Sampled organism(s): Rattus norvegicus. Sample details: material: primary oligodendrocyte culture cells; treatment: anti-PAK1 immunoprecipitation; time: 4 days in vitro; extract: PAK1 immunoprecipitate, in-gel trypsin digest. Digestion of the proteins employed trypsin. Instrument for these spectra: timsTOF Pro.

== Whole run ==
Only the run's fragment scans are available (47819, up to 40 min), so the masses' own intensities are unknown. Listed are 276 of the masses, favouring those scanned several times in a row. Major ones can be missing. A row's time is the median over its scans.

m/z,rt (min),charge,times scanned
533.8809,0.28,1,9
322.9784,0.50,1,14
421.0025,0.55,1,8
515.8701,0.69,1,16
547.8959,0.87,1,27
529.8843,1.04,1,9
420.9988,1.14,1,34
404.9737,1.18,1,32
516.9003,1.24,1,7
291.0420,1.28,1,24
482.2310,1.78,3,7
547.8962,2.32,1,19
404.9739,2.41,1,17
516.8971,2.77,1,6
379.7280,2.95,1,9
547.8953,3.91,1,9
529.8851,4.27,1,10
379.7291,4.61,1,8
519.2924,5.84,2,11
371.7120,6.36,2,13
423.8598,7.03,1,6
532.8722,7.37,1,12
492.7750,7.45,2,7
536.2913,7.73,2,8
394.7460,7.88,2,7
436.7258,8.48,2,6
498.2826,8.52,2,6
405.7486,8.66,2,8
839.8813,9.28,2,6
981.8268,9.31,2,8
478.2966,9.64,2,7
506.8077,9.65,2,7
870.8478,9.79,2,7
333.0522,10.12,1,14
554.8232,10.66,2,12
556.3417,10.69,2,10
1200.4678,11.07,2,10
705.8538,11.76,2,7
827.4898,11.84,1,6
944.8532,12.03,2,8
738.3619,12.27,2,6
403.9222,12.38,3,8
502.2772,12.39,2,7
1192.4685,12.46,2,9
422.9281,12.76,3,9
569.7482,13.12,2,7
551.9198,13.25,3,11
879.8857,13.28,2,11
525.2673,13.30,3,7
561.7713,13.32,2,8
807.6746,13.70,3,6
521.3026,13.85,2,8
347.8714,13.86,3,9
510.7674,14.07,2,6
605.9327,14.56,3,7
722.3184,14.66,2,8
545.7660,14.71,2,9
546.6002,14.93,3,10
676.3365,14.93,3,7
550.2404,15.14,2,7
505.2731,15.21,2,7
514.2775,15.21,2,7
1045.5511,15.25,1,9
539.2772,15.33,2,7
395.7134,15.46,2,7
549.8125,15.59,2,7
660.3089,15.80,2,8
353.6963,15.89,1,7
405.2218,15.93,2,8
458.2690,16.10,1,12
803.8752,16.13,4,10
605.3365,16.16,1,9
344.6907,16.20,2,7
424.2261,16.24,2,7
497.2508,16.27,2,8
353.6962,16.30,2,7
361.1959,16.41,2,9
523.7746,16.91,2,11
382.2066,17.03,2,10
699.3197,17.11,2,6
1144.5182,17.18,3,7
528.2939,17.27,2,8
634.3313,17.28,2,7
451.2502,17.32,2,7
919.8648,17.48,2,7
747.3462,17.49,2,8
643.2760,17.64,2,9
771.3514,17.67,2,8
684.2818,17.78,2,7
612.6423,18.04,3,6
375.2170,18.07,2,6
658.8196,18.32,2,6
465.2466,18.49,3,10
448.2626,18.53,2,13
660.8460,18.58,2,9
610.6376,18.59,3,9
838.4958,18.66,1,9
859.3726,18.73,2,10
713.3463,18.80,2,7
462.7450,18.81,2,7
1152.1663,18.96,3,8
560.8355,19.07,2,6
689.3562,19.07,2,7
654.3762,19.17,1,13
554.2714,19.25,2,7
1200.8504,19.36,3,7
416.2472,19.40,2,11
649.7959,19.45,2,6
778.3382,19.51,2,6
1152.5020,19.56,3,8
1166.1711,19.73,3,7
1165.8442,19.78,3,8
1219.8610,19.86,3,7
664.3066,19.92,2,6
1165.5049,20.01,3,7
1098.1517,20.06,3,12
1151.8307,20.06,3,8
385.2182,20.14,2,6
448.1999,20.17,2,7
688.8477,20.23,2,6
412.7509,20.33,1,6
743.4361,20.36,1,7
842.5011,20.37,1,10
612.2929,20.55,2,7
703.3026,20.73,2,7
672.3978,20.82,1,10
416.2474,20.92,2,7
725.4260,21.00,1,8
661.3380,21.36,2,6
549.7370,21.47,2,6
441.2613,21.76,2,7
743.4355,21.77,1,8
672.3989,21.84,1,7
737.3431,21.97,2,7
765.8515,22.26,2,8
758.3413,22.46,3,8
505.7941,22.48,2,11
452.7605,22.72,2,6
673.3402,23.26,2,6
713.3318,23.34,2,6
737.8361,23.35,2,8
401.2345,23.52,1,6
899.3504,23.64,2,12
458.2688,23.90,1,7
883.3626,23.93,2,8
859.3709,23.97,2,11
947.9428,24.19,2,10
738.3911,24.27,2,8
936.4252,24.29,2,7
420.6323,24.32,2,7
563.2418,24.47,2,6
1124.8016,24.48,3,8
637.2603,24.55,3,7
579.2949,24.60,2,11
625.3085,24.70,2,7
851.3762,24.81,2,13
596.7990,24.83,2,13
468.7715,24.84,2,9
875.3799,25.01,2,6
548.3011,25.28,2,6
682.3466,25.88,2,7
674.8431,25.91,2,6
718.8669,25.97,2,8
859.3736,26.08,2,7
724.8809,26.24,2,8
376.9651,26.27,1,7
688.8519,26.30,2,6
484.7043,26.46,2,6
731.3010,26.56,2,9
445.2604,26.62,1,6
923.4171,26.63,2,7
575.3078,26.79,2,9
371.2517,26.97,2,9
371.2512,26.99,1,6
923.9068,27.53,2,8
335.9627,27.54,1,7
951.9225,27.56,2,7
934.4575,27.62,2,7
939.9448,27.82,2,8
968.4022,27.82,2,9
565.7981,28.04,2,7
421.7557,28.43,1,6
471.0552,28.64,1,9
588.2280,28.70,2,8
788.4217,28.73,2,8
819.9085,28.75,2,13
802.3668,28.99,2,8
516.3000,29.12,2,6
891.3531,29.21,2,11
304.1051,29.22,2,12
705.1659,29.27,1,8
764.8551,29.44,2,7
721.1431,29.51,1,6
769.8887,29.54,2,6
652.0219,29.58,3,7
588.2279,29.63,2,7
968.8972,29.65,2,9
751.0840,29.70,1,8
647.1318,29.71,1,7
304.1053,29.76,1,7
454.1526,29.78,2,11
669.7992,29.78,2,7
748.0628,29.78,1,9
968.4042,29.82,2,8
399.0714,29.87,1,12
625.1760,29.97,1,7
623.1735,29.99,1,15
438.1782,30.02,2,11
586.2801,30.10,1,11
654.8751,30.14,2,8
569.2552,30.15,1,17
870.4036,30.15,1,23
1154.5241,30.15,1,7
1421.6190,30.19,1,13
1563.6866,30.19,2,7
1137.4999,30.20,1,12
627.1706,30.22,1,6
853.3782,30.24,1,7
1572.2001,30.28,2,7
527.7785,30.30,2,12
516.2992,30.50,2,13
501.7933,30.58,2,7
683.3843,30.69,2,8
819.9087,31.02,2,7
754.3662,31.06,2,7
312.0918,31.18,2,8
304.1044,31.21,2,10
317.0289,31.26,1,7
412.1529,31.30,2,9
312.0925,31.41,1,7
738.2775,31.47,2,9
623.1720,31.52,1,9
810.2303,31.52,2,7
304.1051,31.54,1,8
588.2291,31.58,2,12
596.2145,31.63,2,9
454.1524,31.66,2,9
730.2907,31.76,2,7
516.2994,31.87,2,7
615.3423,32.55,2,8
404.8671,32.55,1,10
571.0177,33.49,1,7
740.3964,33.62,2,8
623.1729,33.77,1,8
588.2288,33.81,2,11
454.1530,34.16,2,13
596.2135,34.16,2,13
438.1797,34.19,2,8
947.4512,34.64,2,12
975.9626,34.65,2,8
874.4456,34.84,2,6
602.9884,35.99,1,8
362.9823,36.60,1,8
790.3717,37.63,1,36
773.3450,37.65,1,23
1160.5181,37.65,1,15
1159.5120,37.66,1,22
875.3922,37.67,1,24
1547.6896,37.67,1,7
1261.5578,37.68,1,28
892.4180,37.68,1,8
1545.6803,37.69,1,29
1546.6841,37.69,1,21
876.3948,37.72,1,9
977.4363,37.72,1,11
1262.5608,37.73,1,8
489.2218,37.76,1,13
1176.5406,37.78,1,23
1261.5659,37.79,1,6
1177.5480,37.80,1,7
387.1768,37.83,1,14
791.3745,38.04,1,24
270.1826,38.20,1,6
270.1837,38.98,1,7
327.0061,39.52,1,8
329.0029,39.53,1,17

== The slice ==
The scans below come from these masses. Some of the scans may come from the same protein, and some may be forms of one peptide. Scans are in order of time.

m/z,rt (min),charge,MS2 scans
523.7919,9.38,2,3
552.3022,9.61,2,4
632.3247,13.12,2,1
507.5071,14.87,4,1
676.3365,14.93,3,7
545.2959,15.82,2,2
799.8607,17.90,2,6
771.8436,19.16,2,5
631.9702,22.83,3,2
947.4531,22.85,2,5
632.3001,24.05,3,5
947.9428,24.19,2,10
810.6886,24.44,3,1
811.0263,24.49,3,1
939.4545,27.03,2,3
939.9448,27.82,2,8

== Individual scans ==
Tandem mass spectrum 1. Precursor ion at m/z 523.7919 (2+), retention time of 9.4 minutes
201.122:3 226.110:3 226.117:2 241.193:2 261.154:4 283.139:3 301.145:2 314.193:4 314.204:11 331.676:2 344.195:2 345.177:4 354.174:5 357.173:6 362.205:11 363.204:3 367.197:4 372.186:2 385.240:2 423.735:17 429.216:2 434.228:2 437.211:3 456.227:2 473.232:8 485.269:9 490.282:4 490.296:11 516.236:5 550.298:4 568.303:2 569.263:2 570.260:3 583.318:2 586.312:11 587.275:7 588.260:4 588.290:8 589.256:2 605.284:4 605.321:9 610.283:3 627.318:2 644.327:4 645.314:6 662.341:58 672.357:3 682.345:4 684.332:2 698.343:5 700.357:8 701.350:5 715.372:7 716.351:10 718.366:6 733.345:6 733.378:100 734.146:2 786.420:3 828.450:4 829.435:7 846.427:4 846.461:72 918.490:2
Identified fragments:
- 261.15: y2 +NK
- 362.21: y3 +T
- 490.30: y4 +K
- 605.32: y5 +D
- 662.34: y6 +G
- 331.68: y6^2+
- 733.38: y7 +A
- 367.20: y7^2+
- 846.46: y8 +L
- 423.74: y8^2+
- 201.12: b2 +SI
- 314.20: b3 +L
- 385.24: b4 +A
- 786.42: b8
- 344.20: y3-H2O
- 345.18: y3-NH3
- 588.29: y5-NH3
- 644.33: y6-H2O
- 645.31: y6-NH3
- 715.37: y7-H2O
- 716.35: y7-NH3
- 828.45: y8-H2O
- 829.44: y8-NH3
- 357.17: int. LAGD
- 372.19: int. AGDK
Putative IDs:
- SILAGDKTNK, probability 99%

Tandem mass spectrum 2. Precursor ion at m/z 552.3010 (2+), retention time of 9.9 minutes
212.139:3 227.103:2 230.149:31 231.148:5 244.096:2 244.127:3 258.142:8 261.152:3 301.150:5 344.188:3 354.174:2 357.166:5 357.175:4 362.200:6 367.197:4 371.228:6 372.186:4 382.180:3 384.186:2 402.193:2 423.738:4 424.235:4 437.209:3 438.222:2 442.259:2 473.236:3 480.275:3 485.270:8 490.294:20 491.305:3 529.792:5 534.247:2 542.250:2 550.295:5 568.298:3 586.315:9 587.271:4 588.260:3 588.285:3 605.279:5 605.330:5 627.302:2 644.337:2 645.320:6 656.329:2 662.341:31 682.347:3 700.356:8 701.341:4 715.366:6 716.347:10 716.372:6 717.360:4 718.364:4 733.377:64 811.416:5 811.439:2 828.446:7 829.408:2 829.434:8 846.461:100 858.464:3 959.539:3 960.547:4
Against scan 1, the neutral mass is about 57.02 Da heavier. Shared peaks include scan 1's y3, y4, y5, y6, y7, y7^2+, y8 and y8^2+. Moved by the same mass: that scan's b2 to 258.14, b3 to 371.23, b4 to 442.26.
Identified fragments:
- 261.15: y2 +NK
- 362.20: y3 +T
- 490.29: y4 +K
- 605.33: y5 +D
- 662.34: y6 +G
- 733.38: y7 +A
- 367.20: y7^2+
- 846.46: y8 +L
- 423.74: y8^2+
- 959.54: y9 +I
- 480.28: y9^2+
- 258.14: b2 +(+57.02)-SI
- 371.23: b3 +L
- 442.26: b4 +A
- 244.13: y2-NH3
- 344.19: y3-H2O
- 588.29: y5-NH3
- 644.34: y6-H2O
- 645.32: y6-NH3
- 715.37: y7-H2O
- 716.35: y7-NH3
- 828.45: y8-H2O
- 829.43: y8-NH3
- 230.15: a2
- 301.15: int. GDK
- 357.18: int. LAGD
- 372.19: int. AGDK
- 402.19: int. GDKT
Putative IDs:
- (+57.02)-SILAGDKTNK, probability 90%

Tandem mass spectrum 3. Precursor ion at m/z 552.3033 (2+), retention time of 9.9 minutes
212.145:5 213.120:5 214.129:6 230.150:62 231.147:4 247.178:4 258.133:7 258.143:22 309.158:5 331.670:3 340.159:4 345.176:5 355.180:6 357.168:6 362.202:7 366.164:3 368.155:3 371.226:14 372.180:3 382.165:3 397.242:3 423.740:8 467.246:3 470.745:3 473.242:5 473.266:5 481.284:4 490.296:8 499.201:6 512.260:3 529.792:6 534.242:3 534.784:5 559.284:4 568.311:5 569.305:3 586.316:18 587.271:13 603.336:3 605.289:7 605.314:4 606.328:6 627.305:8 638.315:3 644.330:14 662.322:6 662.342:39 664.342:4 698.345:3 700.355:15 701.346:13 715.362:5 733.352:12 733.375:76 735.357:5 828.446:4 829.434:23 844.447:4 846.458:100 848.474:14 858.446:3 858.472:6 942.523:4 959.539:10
Same precursor as scan 2 and at about the same time. The peaks in common include that scan's b3, y3, y4, y6, y7, y8, y8^2+ and y9.
Identified fragments:
- 362.20: y3 +TNK
- 490.30: y4 +K
- 605.31: y5 +D
- 662.34: y6 +G
- 331.67: y6^2+
- 733.38: y7 +A
- 846.46: y8 +L
- 423.74: y8^2+
- 959.54: y9 +I
- 258.14: b2 +(+57.02)-SI
- 371.23: b3 +L
- 345.18: y3-NH3
- 473.27: y4-NH3
- 644.33: y6-H2O
- 715.36: y7-H2O
- 828.45: y8-H2O
- 829.43: y8-NH3
- 942.52: y9-NH3
- 481.28: b5-H2O
- 470.75: b9-NH3^2+
- 230.15: a2
Putative IDs:
- (+57.02)-SILAGDKTNK, probability 85%

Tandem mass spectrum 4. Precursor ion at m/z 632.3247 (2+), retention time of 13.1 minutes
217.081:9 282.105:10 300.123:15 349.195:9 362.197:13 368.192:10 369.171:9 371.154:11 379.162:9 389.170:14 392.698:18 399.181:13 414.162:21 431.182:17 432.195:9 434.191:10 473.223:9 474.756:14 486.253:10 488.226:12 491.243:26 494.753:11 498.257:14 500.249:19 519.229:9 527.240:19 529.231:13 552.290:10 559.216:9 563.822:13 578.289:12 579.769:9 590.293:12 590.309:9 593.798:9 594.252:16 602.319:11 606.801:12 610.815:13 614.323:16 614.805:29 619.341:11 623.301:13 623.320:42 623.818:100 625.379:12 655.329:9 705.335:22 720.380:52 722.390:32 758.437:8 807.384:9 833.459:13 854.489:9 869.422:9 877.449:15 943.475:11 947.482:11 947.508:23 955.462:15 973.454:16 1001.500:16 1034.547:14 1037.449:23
Identified fragments:
- 491.24: y4
- 619.34: y5 +K
- 720.38: y6 +T
- 833.46: y7 +I
- 947.51: y8 +N
- 1034.55: y9 +S
- 431.18: b4
- 473.22: y4-H2O
- 602.32: y5-NH3
- 300.12: b3-NH3
- 414.16: b4-NH3
- 527.24: b5-NH3
- 623.32: prec-H2O^2+
- 623.82: prec-NH3^2+
Putative IDs:
- QTSNITKSEQK, probability 99%

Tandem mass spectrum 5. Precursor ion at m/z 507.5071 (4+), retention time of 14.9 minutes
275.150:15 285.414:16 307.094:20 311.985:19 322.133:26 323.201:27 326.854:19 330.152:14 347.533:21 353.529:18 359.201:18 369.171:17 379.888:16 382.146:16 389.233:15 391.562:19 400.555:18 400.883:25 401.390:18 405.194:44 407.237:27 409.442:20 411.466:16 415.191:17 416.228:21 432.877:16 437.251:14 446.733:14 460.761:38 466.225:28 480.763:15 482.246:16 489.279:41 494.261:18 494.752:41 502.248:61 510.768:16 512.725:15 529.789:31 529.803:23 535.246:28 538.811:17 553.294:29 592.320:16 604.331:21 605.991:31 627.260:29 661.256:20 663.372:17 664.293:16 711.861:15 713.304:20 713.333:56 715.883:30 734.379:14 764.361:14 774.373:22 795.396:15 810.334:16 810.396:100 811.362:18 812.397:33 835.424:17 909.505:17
Identified fragments:
- 405.19: y3 +EEK
- 502.25: y4 +P
- 713.33: y6 +PN
- 810.40: y7 +P
- 510.77: y9^2+ +PL
- 466.23: b5-H2O
- 535.25: int. PPNPE
- 664.29: int. PPNPEE
Putative IDs:
- DPGTLNHGSKPLPPNPEEK, probability 90%

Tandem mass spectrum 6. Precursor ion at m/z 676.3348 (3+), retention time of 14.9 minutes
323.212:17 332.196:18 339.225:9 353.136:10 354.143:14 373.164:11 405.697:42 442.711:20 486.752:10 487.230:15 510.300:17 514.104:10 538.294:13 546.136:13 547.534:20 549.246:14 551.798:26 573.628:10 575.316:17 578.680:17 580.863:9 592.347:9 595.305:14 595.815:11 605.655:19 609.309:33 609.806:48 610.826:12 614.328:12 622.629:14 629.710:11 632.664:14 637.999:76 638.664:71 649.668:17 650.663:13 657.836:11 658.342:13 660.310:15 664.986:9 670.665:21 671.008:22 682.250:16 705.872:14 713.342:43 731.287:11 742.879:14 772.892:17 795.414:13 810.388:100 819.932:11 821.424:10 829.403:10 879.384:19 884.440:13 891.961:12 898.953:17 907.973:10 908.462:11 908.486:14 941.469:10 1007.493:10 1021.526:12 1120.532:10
Identified fragments:
- 713.34: y6
- 810.39: y7 +P
- 405.70: y7^2+
- 907.97: y17^2+
- 638.00: y18^3+ +P
- 879.38: b9
- 1007.49: b10 +K
- 609.31: b12^2+ +PL
- 657.84: b13^2+ +P
- 609.81: y11-NH3^2+
- 819.93: y15-H2O^2+
- 898.95: y17-H2O^2+
- 353.14: b4-H2O
- 670.67: prec-NH3^3+
- 658.34: b13^2+ iso1
Putative IDs:
- DPGTLNHGSKPLPPNPEEK, probability 90%

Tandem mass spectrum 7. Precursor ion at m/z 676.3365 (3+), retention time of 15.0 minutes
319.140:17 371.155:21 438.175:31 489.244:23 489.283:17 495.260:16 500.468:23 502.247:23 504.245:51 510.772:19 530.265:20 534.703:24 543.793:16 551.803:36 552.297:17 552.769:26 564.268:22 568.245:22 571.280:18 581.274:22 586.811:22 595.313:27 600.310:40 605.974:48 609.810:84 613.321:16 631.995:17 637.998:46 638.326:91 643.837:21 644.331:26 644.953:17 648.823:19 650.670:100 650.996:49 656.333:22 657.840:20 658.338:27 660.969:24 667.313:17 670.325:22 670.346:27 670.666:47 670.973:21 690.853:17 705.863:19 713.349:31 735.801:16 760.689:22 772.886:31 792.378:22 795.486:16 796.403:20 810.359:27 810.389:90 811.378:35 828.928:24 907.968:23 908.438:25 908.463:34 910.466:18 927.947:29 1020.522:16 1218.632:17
Same precursor as scan 6 and at about the same time. Recurring here: scan 6's b13^2+, y6, y7, y17^2+ and y18^3+.
Identified fragments:
- 502.25: y4
- 713.35: y6 +PN
- 810.39: y7 +P
- 1020.52: y9 +PL
- 510.77: y9^2+
- 828.93: y15^2+
- 907.97: y17^2+ +GT
- 638.00: y18^3+ +P
- 371.16: b4
- 792.38: b8
- 504.25: b10^2+ +SK
- 552.77: b11^2+ +P
- 657.84: b13^2+ +LP
- 1218.63: y11-NH3
- 609.81: y11-NH3^2+
- 638.33: y12-NH3^2+
- 600.31: b12-H2O^2+
- 648.82: b13-H2O^2+
- 670.35: prec-H2O^3+
- 670.67: prec-NH3^3+
- 658.34: b13^2+ iso1
- 908.46: y17^2+ iso1
Putative IDs:
- DPGTLNHGSKPLPPNPEEK, probability 90%

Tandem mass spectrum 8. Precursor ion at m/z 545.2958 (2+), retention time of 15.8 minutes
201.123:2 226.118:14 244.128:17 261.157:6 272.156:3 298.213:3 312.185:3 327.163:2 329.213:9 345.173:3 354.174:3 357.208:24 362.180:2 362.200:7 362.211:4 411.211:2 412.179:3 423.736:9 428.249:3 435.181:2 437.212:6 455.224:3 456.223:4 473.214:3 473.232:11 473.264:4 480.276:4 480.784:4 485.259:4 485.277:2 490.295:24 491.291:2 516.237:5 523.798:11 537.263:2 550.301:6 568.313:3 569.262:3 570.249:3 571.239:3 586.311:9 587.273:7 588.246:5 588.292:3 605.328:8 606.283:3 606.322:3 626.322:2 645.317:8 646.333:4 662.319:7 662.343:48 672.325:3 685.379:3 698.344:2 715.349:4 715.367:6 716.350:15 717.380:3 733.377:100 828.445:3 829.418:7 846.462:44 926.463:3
Compared with scan 2, this peptide measures about 14.01 Da lighter. Shared peaks include that scan's y3, y4, y5, y6, y7, y8, y8^2+ and y9^2+. Moved by the same mass: scan 2's b2 to 244.13, b3 to 357.21, b4 to 428.25.
Identified fragments:
- 261.16: y2 +NK
- 362.20: y3 +T
- 490.30: y4 +K
- 605.33: y5 +D
- 662.34: y6 +G
- 733.38: y7 +A
- 846.46: y8 +L
- 423.74: y8^2+
- 480.28: y9^2+ +I
- 244.13: b2 +(+43.01)-SI
- 357.21: b3 +L
- 428.25: b4 +A
- 485.28: b5 +G
- 345.17: y3-NH3
- 473.26: y4-NH3
- 588.29: y5-NH3
- 645.32: y6-NH3
- 715.37: y7-H2O
- 716.35: y7-NH3
- 828.45: y8-H2O
- 226.12: b2-H2O
- 926.46: b9-NH3
- 329.21: a3
- 298.21: int. ILA
Putative IDs:
- (+43.01)-SILAGDKTNK, probability 90%

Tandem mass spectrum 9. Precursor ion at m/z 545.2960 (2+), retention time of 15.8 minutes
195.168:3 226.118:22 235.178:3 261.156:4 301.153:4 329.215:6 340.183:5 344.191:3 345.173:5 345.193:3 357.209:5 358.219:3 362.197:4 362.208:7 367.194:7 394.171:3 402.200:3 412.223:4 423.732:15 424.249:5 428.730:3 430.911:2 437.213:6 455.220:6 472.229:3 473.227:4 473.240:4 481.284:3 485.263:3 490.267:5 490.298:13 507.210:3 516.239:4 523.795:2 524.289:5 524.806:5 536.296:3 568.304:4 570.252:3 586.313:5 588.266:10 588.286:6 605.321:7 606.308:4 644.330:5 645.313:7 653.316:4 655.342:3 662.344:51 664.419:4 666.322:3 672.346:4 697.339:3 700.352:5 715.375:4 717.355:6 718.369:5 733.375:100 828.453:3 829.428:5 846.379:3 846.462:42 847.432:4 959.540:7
The same precursor as scan 8 and at about the same time. Recurring here: scan 8's y2, y3, y4, y5, y6, y7, y8 and y8^2+.
Identified fragments:
- 261.16: y2 +NK
- 362.21: y3 +T
- 490.30: y4 +K
- 605.32: y5 +D
- 662.34: y6 +G
- 733.38: y7 +A
- 367.19: y7^2+
- 846.46: y8 +L
- 423.73: y8^2+
- 959.54: y9 +I
- 357.21: b3 +(+43.01)-SIL
- 485.26: b5 +AG
- 829.43: b8 +DKT
- 344.19: y3-H2O
- 345.17: y3-NH3
- 588.29: y5-NH3
- 644.33: y6-H2O
- 645.31: y6-NH3
- 715.38: y7-H2O
- 828.45: y8-H2O
- 226.12: b2-H2O
- 329.22: a3
- 536.30: prec-H2O^2+
Putative IDs:
- (+43.01)-SILAGDKTNK, probability 90%

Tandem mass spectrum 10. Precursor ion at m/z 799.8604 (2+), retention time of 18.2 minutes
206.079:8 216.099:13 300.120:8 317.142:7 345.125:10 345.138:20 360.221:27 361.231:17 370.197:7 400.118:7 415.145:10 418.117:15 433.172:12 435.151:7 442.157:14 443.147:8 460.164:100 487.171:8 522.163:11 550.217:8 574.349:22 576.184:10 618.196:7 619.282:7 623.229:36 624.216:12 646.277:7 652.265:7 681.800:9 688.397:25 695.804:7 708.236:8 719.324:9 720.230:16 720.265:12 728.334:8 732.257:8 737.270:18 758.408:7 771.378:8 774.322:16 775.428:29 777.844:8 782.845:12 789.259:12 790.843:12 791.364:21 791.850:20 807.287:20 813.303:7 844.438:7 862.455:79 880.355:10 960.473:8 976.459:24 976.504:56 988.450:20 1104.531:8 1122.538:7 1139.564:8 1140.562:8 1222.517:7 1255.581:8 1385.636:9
Identified fragments:
- 360.22: y3 +NVK
- 574.35: y5 +TL
- 688.40: y6 +N
- 775.43: y7 +S
- 862.46: y8 +S
- 976.50: y9 +N
- 1139.56: y10 +Y
- 216.10: b2 +(+57.02)-SA
- 345.14: b3 +E
- 460.16: b4 +D
- 623.23: b5 +Y
- 737.27: b6 +N
- 758.41: y7-NH3
- 844.44: y8-H2O
- 1122.54: y10-NH3
- 619.28: y11-NH3^2+
- 719.32: y13-NH3^2+
- 442.16: b4-H2O
- 807.29: b7-NH3
- 317.14: a3
- 791.36: prec-NH3^2+
- 1140.56: y10 iso1
Putative IDs:
- (+57.02)-SAEDYNSSNTLNVK, probability 75%

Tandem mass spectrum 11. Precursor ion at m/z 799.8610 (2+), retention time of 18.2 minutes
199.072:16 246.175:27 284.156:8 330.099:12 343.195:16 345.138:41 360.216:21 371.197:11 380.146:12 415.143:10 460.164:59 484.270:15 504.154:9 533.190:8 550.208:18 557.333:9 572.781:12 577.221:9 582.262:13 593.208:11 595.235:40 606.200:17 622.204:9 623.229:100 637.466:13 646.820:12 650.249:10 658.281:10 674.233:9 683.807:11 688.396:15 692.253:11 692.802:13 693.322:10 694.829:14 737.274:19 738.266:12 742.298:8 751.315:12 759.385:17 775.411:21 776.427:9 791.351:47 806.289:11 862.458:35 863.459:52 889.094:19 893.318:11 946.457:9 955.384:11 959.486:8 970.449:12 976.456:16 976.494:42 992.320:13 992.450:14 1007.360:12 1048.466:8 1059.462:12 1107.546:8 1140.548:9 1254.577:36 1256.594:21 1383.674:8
Identified fragments:
- 246.18: y2 +VK
- 360.22: y3 +N
- 688.40: y6 +NTL
- 775.41: y7 +S
- 862.46: y8 +S
- 976.49: y9 +N
- 1254.58: y11 +DY
- 345.14: b3 +(+57.02)-SAE
- 460.16: b4 +D
- 623.23: b5 +Y
- 737.27: b6 +N
- 343.20: y3-NH3
- 557.33: y5-NH3
- 959.49: y9-NH3
- 683.81: y12-NH3^2+
- 806.29: b7-H2O
- 893.32: b8-H2O
- 1007.36: b9-H2O
- 595.24: a5
- 791.35: prec-NH3^2+
Putative IDs:
- (+57.02)-SAEDYNSSNTLNVK, probability 40%

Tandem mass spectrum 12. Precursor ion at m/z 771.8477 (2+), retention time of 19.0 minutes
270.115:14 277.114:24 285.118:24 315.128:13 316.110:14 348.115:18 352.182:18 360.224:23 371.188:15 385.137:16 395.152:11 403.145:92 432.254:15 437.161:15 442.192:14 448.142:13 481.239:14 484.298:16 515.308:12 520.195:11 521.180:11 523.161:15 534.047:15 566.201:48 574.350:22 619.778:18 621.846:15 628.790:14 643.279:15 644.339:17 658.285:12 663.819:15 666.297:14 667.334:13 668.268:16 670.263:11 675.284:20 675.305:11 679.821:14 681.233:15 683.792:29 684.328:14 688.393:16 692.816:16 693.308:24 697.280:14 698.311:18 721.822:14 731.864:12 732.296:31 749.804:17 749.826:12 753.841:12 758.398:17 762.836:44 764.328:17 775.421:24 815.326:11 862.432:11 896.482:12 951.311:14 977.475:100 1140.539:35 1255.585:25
Identified fragments:
- 360.22: y3 +NVK
- 574.35: y5 +TL
- 688.39: y6 +N
- 775.42: y7 +S
- 977.48: y9 +N(+0.98)S
- 1140.54: y10 +Y
- 1255.59: y11 +D
- 692.82: y12^2+ +E
- 403.15: b4
- 566.20: b5 +Y
- 681.23: b6 +N(+0.98)
- 758.40: y7-NH3
- 619.78: y11-NH3^2+
- 683.79: y12-H2O^2+
- 385.14: b4-H2O
- 951.31: b9-H2O
- 762.84: prec-H2O^2+
- 316.11: int. AED
- 523.16: int. EDYN(+0.98)
Putative IDs:
- SAEDYN(+0.98)SSNTLNVK, probability 98%

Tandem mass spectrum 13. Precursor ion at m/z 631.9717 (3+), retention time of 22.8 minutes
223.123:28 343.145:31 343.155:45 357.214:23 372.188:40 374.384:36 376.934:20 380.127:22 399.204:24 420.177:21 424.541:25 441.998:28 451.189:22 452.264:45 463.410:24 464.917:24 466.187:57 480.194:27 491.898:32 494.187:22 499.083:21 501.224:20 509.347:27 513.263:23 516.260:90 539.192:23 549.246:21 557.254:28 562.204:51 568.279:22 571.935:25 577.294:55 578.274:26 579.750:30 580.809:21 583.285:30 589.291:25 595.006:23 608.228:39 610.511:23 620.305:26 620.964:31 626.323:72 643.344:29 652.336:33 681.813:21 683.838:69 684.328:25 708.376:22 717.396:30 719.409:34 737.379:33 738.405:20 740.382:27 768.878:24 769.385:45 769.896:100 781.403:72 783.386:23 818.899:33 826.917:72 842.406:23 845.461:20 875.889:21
Identified fragments:
- 516.26: y4
- 781.40: y7 +PPA
- 626.32: y11^2+
- 683.84: y12^2+ +D
- 740.38: y13^2+ +L
- 768.88: y14^2+ +G
- 557.25: b10^2+
- 717.40: y7-CH4SO
- 568.28: y10-NH3^2+
- 769.39: y14^2+ iso1
Putative IDs:
- (+42.01)-SNNGLDVQDKPPAPPM(+15.99)R, probability 90%

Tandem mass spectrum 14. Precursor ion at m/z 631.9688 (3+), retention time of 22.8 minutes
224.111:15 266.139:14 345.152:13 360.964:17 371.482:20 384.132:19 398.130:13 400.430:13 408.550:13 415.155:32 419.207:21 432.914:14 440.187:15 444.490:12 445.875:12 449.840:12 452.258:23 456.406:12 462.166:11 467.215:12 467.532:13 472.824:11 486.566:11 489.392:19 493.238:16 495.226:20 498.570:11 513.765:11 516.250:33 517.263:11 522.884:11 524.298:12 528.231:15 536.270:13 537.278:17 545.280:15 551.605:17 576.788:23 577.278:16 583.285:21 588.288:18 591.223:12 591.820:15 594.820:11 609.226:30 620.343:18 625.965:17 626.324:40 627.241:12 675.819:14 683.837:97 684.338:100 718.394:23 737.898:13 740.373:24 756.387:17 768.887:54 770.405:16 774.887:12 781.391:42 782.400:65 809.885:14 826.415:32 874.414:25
The same precursor as scan 13 and at about the same time. Shared peaks include scan 13's y4, y7, y11^2+, y12^2+, y13^2+ and y14^2+.
Identified fragments:
- 419.21: y3 +PM(+15.99)R
- 516.25: y4 +P
- 684.34: y6 +PA
- 781.39: y7 +P
- 576.79: y10^2+ +QDK
- 626.32: y11^2+ +V
- 683.84: y12^2+ +D
- 740.37: y13^2+ +L
- 768.89: y14^2+ +G
- 415.16: b4
- 528.23: b5 +L
- 452.26: y4-CH4SO
- 620.34: y6-CH4SO
- 874.41: y16-NH3^2+
- 398.13: b4-NH3
- 625.97: prec-H2O^3+
Putative IDs:
- (+42.01)-SNNGLDVQDKPPAPPM(+15.99)R, probability 99%

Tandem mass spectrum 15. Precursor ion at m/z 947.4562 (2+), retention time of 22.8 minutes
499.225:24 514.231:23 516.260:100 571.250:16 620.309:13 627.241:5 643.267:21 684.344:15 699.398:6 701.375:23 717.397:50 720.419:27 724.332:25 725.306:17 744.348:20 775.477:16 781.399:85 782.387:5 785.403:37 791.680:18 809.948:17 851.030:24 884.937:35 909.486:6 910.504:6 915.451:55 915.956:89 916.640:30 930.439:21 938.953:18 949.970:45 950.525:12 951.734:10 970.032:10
Same neutral mass as scan 14, in a different charge state and at about the same time. Recurring here: scan 14's y4, y6 and y7.
Identified fragments:
- 516.26: y4
- 684.34: y6 +PA
- 781.40: y7 +P
- 909.49: y8 +K
- 643.27: b6
- 499.23: y4-NH3
- 717.40: y7-CH4SO
- 724.33: b7-H2O
- 725.31: b7-NH3
- 915.45: prec-CH4SO^2+
- 938.95: prec-NH3^2+
- 915.96: prec-CH4SO^2+ iso1
Putative IDs:
- (+42.01)-SNNGLDVQDKPPAPPM(+15.99)R, probability 90%

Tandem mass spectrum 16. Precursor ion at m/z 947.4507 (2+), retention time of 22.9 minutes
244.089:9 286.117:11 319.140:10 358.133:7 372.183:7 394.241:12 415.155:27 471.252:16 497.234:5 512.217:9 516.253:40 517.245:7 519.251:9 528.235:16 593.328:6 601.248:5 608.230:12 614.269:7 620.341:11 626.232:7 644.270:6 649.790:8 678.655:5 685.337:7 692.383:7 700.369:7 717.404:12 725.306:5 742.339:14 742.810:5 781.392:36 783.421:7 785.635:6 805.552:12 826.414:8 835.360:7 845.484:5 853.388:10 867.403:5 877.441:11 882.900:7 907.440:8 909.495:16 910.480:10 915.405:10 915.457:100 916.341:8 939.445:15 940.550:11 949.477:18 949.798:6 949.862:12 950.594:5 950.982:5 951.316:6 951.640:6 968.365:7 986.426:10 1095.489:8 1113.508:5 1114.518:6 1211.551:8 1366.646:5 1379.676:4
The same neutral mass as scan 14, at another charge and at about the same time. Recurring here: scan 14's b4, b5, y4 and y7.
Identified fragments:
- 516.25: y4
- 781.39: y7 +PPA
- 909.50: y8 +K
- 1366.65: y12
- 244.09: b2 +(+42.01)-SN
- 358.13: b3 +N
- 415.16: b4 +G
- 528.24: b5 +L
- 742.34: b7 +DV
- 1113.51: b10 +QDK
- 626.23: b6-NH3
- 725.31: b7-NH3
- 1095.49: b10-H2O
- 915.46: prec-CH4SO^2+
- 372.18: int. QDK
- 394.24: int. KPPA
- 471.25: int. VQDK
- 1114.52: b10 iso1
Putative IDs:
- (+42.01)-SNNGLDVQDKPPAPPM(+15.99)R, probability 99%

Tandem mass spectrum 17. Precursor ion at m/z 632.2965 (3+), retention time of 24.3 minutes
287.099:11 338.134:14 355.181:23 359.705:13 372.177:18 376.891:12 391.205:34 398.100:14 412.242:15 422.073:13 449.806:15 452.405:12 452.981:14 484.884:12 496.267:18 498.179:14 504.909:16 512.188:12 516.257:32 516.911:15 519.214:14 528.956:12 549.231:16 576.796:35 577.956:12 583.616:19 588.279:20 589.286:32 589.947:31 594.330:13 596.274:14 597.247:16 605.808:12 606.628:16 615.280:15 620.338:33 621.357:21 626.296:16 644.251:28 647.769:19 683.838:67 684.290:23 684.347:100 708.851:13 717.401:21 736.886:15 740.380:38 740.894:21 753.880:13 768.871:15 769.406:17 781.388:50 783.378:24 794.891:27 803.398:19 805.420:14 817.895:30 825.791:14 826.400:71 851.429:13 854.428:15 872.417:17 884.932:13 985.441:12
Identified fragments:
- 516.26: y4
- 684.35: y6 +PA
- 781.39: y7 +P
- 391.21: y7^2+
- 576.80: y10^2+ +QDK
- 683.84: y12^2+ +DV
- 740.38: y13^2+ +L
- 644.25: b6
- 717.40: y7-CH4SO
- 626.30: prec-H2O^3+
Putative IDs:
- (+43.01)-SNNGLDVQDKPPAPPM(+15.99)R, probability 35%

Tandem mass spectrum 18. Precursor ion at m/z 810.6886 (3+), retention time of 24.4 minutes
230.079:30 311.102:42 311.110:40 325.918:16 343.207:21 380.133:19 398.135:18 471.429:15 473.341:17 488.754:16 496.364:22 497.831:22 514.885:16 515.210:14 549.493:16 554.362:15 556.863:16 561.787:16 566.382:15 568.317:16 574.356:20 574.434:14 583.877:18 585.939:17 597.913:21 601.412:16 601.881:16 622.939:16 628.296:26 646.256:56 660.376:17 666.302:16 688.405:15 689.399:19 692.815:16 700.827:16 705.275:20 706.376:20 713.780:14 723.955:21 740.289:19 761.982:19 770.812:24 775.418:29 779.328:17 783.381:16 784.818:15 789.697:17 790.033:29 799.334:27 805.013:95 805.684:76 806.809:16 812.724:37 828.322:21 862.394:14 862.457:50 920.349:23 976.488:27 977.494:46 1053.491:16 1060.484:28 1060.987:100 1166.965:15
Compared with scan 12, this peptide measures about 887.36 Da heavier. Recurring here: that scan's y5, y6 and y7.
Identified fragments:
- 574.36: y5
- 688.41: y6 +N
- 775.42: y7 +S
- 862.46: y8 +S
- 976.49: y9 +N
- 488.75: y9^2+
- 1060.48: y19^2+
- 311.11: b2 +YM(+15.99)
- 398.14: b3 +S
- 646.26: b5 +FT
- 784.82: b13^2+
- 828.32: b14^2+ +S
- 380.13: b3-H2O
- 515.21: b9-H2O^2+
- 920.35: b16-NH3^2+
- 805.01: prec-NH3^3+
Putative IDs:
- YM(+15.99)SFTDKSAEDYNSSNTLNVK, probability 90%

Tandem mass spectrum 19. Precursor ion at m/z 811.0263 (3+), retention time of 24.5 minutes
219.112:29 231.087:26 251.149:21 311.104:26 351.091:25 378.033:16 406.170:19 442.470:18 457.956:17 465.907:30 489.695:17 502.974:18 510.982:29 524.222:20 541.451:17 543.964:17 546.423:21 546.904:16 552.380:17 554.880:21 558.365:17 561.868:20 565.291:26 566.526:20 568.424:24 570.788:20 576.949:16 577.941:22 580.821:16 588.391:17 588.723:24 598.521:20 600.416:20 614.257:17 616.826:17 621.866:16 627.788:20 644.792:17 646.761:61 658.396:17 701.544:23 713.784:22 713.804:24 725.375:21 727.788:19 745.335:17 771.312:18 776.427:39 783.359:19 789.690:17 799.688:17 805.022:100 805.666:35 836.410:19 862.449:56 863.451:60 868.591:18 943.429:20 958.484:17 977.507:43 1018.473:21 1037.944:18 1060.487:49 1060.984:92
Identified fragments:
- 862.45: y8
- 627.79: y11^2+ +DYN
- 943.43: y17^2+
- 1060.49: y19^2+ +SF
- 311.10: b2 +YM(+15.99)
- 524.22: b9^2+
- 727.79: b12^2+ +EDY
- 958.48: y9-H2O
- 805.02: prec-NH3^3+
- 863.45: y8 iso1
- 1060.98: y19^2+ iso1
Putative IDs:
- YM(+15.99)SFTDKSAEDYNSSNTLNVK at M+1, probability 40%

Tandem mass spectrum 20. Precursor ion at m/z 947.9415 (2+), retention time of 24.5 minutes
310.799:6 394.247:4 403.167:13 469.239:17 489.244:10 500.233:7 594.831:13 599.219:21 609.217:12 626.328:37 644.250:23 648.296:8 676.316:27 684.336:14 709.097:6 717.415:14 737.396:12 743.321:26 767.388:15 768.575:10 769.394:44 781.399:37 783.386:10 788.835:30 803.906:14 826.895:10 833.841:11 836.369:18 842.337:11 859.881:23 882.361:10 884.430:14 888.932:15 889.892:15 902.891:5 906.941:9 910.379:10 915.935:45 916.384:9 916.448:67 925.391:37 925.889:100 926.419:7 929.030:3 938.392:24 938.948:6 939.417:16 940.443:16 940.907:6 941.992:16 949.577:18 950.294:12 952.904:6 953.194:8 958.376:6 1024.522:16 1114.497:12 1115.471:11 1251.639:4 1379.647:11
Identified fragments: -
Putative IDs: no reliable match

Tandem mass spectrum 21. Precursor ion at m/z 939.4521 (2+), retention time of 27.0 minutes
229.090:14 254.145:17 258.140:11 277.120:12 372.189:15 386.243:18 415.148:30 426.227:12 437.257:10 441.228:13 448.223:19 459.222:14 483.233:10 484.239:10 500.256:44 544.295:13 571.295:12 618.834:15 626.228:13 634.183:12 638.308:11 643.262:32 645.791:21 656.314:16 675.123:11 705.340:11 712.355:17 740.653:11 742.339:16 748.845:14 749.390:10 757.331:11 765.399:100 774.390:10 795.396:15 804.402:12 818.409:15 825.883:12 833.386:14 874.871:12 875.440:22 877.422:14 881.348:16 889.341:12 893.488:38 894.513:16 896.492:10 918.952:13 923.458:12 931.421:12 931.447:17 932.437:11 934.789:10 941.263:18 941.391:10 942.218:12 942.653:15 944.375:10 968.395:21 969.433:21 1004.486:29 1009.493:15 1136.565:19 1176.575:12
Against scan 14, this peptide measures about 15.99 Da lighter. Shared peaks include scan 14's b4. Moved by the same mass: scan 14's y4 to 500.26, y7 to 765.40.
Identified fragments:
- 500.26: y4
- 571.30: y5 +A
- 765.40: y7 +PP
- 893.49: y8 +K
- 1136.57: y10 +QD
- 415.15: b4
- 643.26: b6 +LD
- 742.34: b7 +V
- 483.23: y4-NH3
- 626.23: b6-NH3
- 968.40: b9-NH3
- 645.79: b12-NH3^2+
Putative IDs:
- (+42.01)-SNNGLDVQDKPPAPPMR, probability 90%

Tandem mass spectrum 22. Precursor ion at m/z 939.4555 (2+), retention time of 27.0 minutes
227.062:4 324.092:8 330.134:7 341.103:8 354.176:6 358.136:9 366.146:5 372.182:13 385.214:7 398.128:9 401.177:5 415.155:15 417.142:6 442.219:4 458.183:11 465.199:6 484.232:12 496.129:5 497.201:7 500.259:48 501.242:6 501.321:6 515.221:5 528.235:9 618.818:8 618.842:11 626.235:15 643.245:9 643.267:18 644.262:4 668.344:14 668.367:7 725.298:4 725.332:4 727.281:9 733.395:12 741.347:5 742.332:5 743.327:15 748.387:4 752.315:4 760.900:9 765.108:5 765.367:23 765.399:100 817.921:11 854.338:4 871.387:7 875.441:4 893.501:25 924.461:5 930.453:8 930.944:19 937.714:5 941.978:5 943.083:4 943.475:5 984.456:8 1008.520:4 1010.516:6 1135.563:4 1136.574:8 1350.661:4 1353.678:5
Same precursor as scan 21 and at about the same time. Shared peaks include scan 21's b4, b6, b7, y4, y7, y8 and y10.
Identified fragments:
- 500.26: y4
- 668.34: y6 +PA
- 765.40: y7 +P
- 893.50: y8 +K
- 1008.52: y9 +D
- 1136.57: y10 +Q
- 1350.66: y12 +DV
- 760.90: y14^2+ +GL
- 817.92: y15^2+ +N
- 358.14: b3 +(+42.01)-SNN
- 415.16: b4 +G
- 528.24: b5 +L
- 643.27: b6 +D
- 742.33: b7 +V
- 748.39: y7-NH3
- 227.06: b2-NH3
- 341.10: b3-NH3
- 398.13: b4-NH3
- 626.24: b6-NH3
- 725.30: b7-NH3
- 330.13: a3
- 930.45: prec-H2O^2+
- 930.94: prec-NH3^2+
- 372.18: int. QDK
- 458.18: int. DVQD
Putative IDs:
- (+42.01)-SNNGLDVQDKPPAPPMR, probability 99%

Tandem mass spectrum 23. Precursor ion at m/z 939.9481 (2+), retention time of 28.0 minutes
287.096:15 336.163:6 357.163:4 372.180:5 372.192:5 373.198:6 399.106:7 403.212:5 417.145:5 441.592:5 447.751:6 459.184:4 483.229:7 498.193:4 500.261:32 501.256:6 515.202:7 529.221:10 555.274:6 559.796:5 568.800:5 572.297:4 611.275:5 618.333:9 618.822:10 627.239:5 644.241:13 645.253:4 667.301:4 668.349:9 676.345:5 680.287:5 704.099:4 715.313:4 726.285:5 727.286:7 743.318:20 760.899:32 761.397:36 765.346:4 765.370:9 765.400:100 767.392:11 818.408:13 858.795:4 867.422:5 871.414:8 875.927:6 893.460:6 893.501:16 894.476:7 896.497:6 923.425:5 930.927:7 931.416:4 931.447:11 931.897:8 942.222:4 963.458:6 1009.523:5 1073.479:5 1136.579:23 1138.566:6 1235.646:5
Relative to scan 22, this peptide measures about 0.99 Da heavier. Recurring here: scan 22's y4, y6, y7, y8, y10 and y14^2+. Shifted by that mass: scan 22's b7 to 743.32.
Identified fragments:
- 403.21: y3 +PMR
- 500.26: y4 +P
- 668.35: y6 +PA
- 765.40: y7 +P
- 893.50: y8 +K
- 1136.58: y10 +QD
- 568.80: y10^2+
- 1235.65: y11 +V
- 618.33: y11^2+
- 760.90: y14^2+ +GLD
- 743.32: b7
- 483.23: y4-NH3
- 559.80: y10-H2O^2+
- 627.24: b6-NH3
- 931.45: prec-NH3^2+
- 761.40: y14^2+ iso1
Putative IDs:
- (+43.01)-SNNGLDVQDKPPAPPMR, probability 85%

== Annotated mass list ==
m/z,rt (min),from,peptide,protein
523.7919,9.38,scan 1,SILAGDKTNK,Pak1
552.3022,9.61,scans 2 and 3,(+57.02)-SILAGDKTNK,Pak1
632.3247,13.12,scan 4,QTSNITKSEQK,Pak1
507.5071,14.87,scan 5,DPGTLNHGSKPLPPNPEEK,Pak1
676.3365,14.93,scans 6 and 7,DPGTLNHGSKPLPPNPEEK,Pak1
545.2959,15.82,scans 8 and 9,(+43.01)-SILAGDKTNK,Pak1
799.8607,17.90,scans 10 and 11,(+57.02)-SAEDYNSSNTLNVK (uncertain),"Pak1, if the peptide is right"
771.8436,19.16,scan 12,SAEDYN(+0.98)SSNTLNVK,Pak1
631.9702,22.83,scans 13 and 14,(+42.01)-SNNGLDVQDKPPAPPM(+15.99)R,Pak1
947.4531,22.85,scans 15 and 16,(+42.01)-SNNGLDVQDKPPAPPM(+15.99)R,Pak1
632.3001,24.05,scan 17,(+43.01)-SNNGLDVQDKPPAPPM(+15.99)R (only a guess),"Pak1, if the peptide is right"
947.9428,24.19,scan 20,no label,-
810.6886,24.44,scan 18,YM(+15.99)SFTDKSAEDYNSSNTLNVK,Pak1
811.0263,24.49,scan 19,YM(+15.99)SFTDKSAEDYNSSNTLNVK at M+1 (only a guess),"Pak1, if the peptide is right"
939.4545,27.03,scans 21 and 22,(+42.01)-SNNGLDVQDKPPAPPMR,Pak1
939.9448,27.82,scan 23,(+43.01)-SNNGLDVQDKPPAPPMR,Pak1

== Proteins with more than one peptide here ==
- Scans 1, 2, 3, 4, 5, 6, 7, 8, 9, 12, 13, 14, 15, 16, 18, 21, 22 and 23: 6 peptides of Serine/threonine-protein kinase PAK 1 (Pak1, P35465). These scans cover residues 2-18, 30-48, 57-66, 108-118 and 142-162 of its 544 residues. Scans 10, 11, 17 and 19 may belong here too.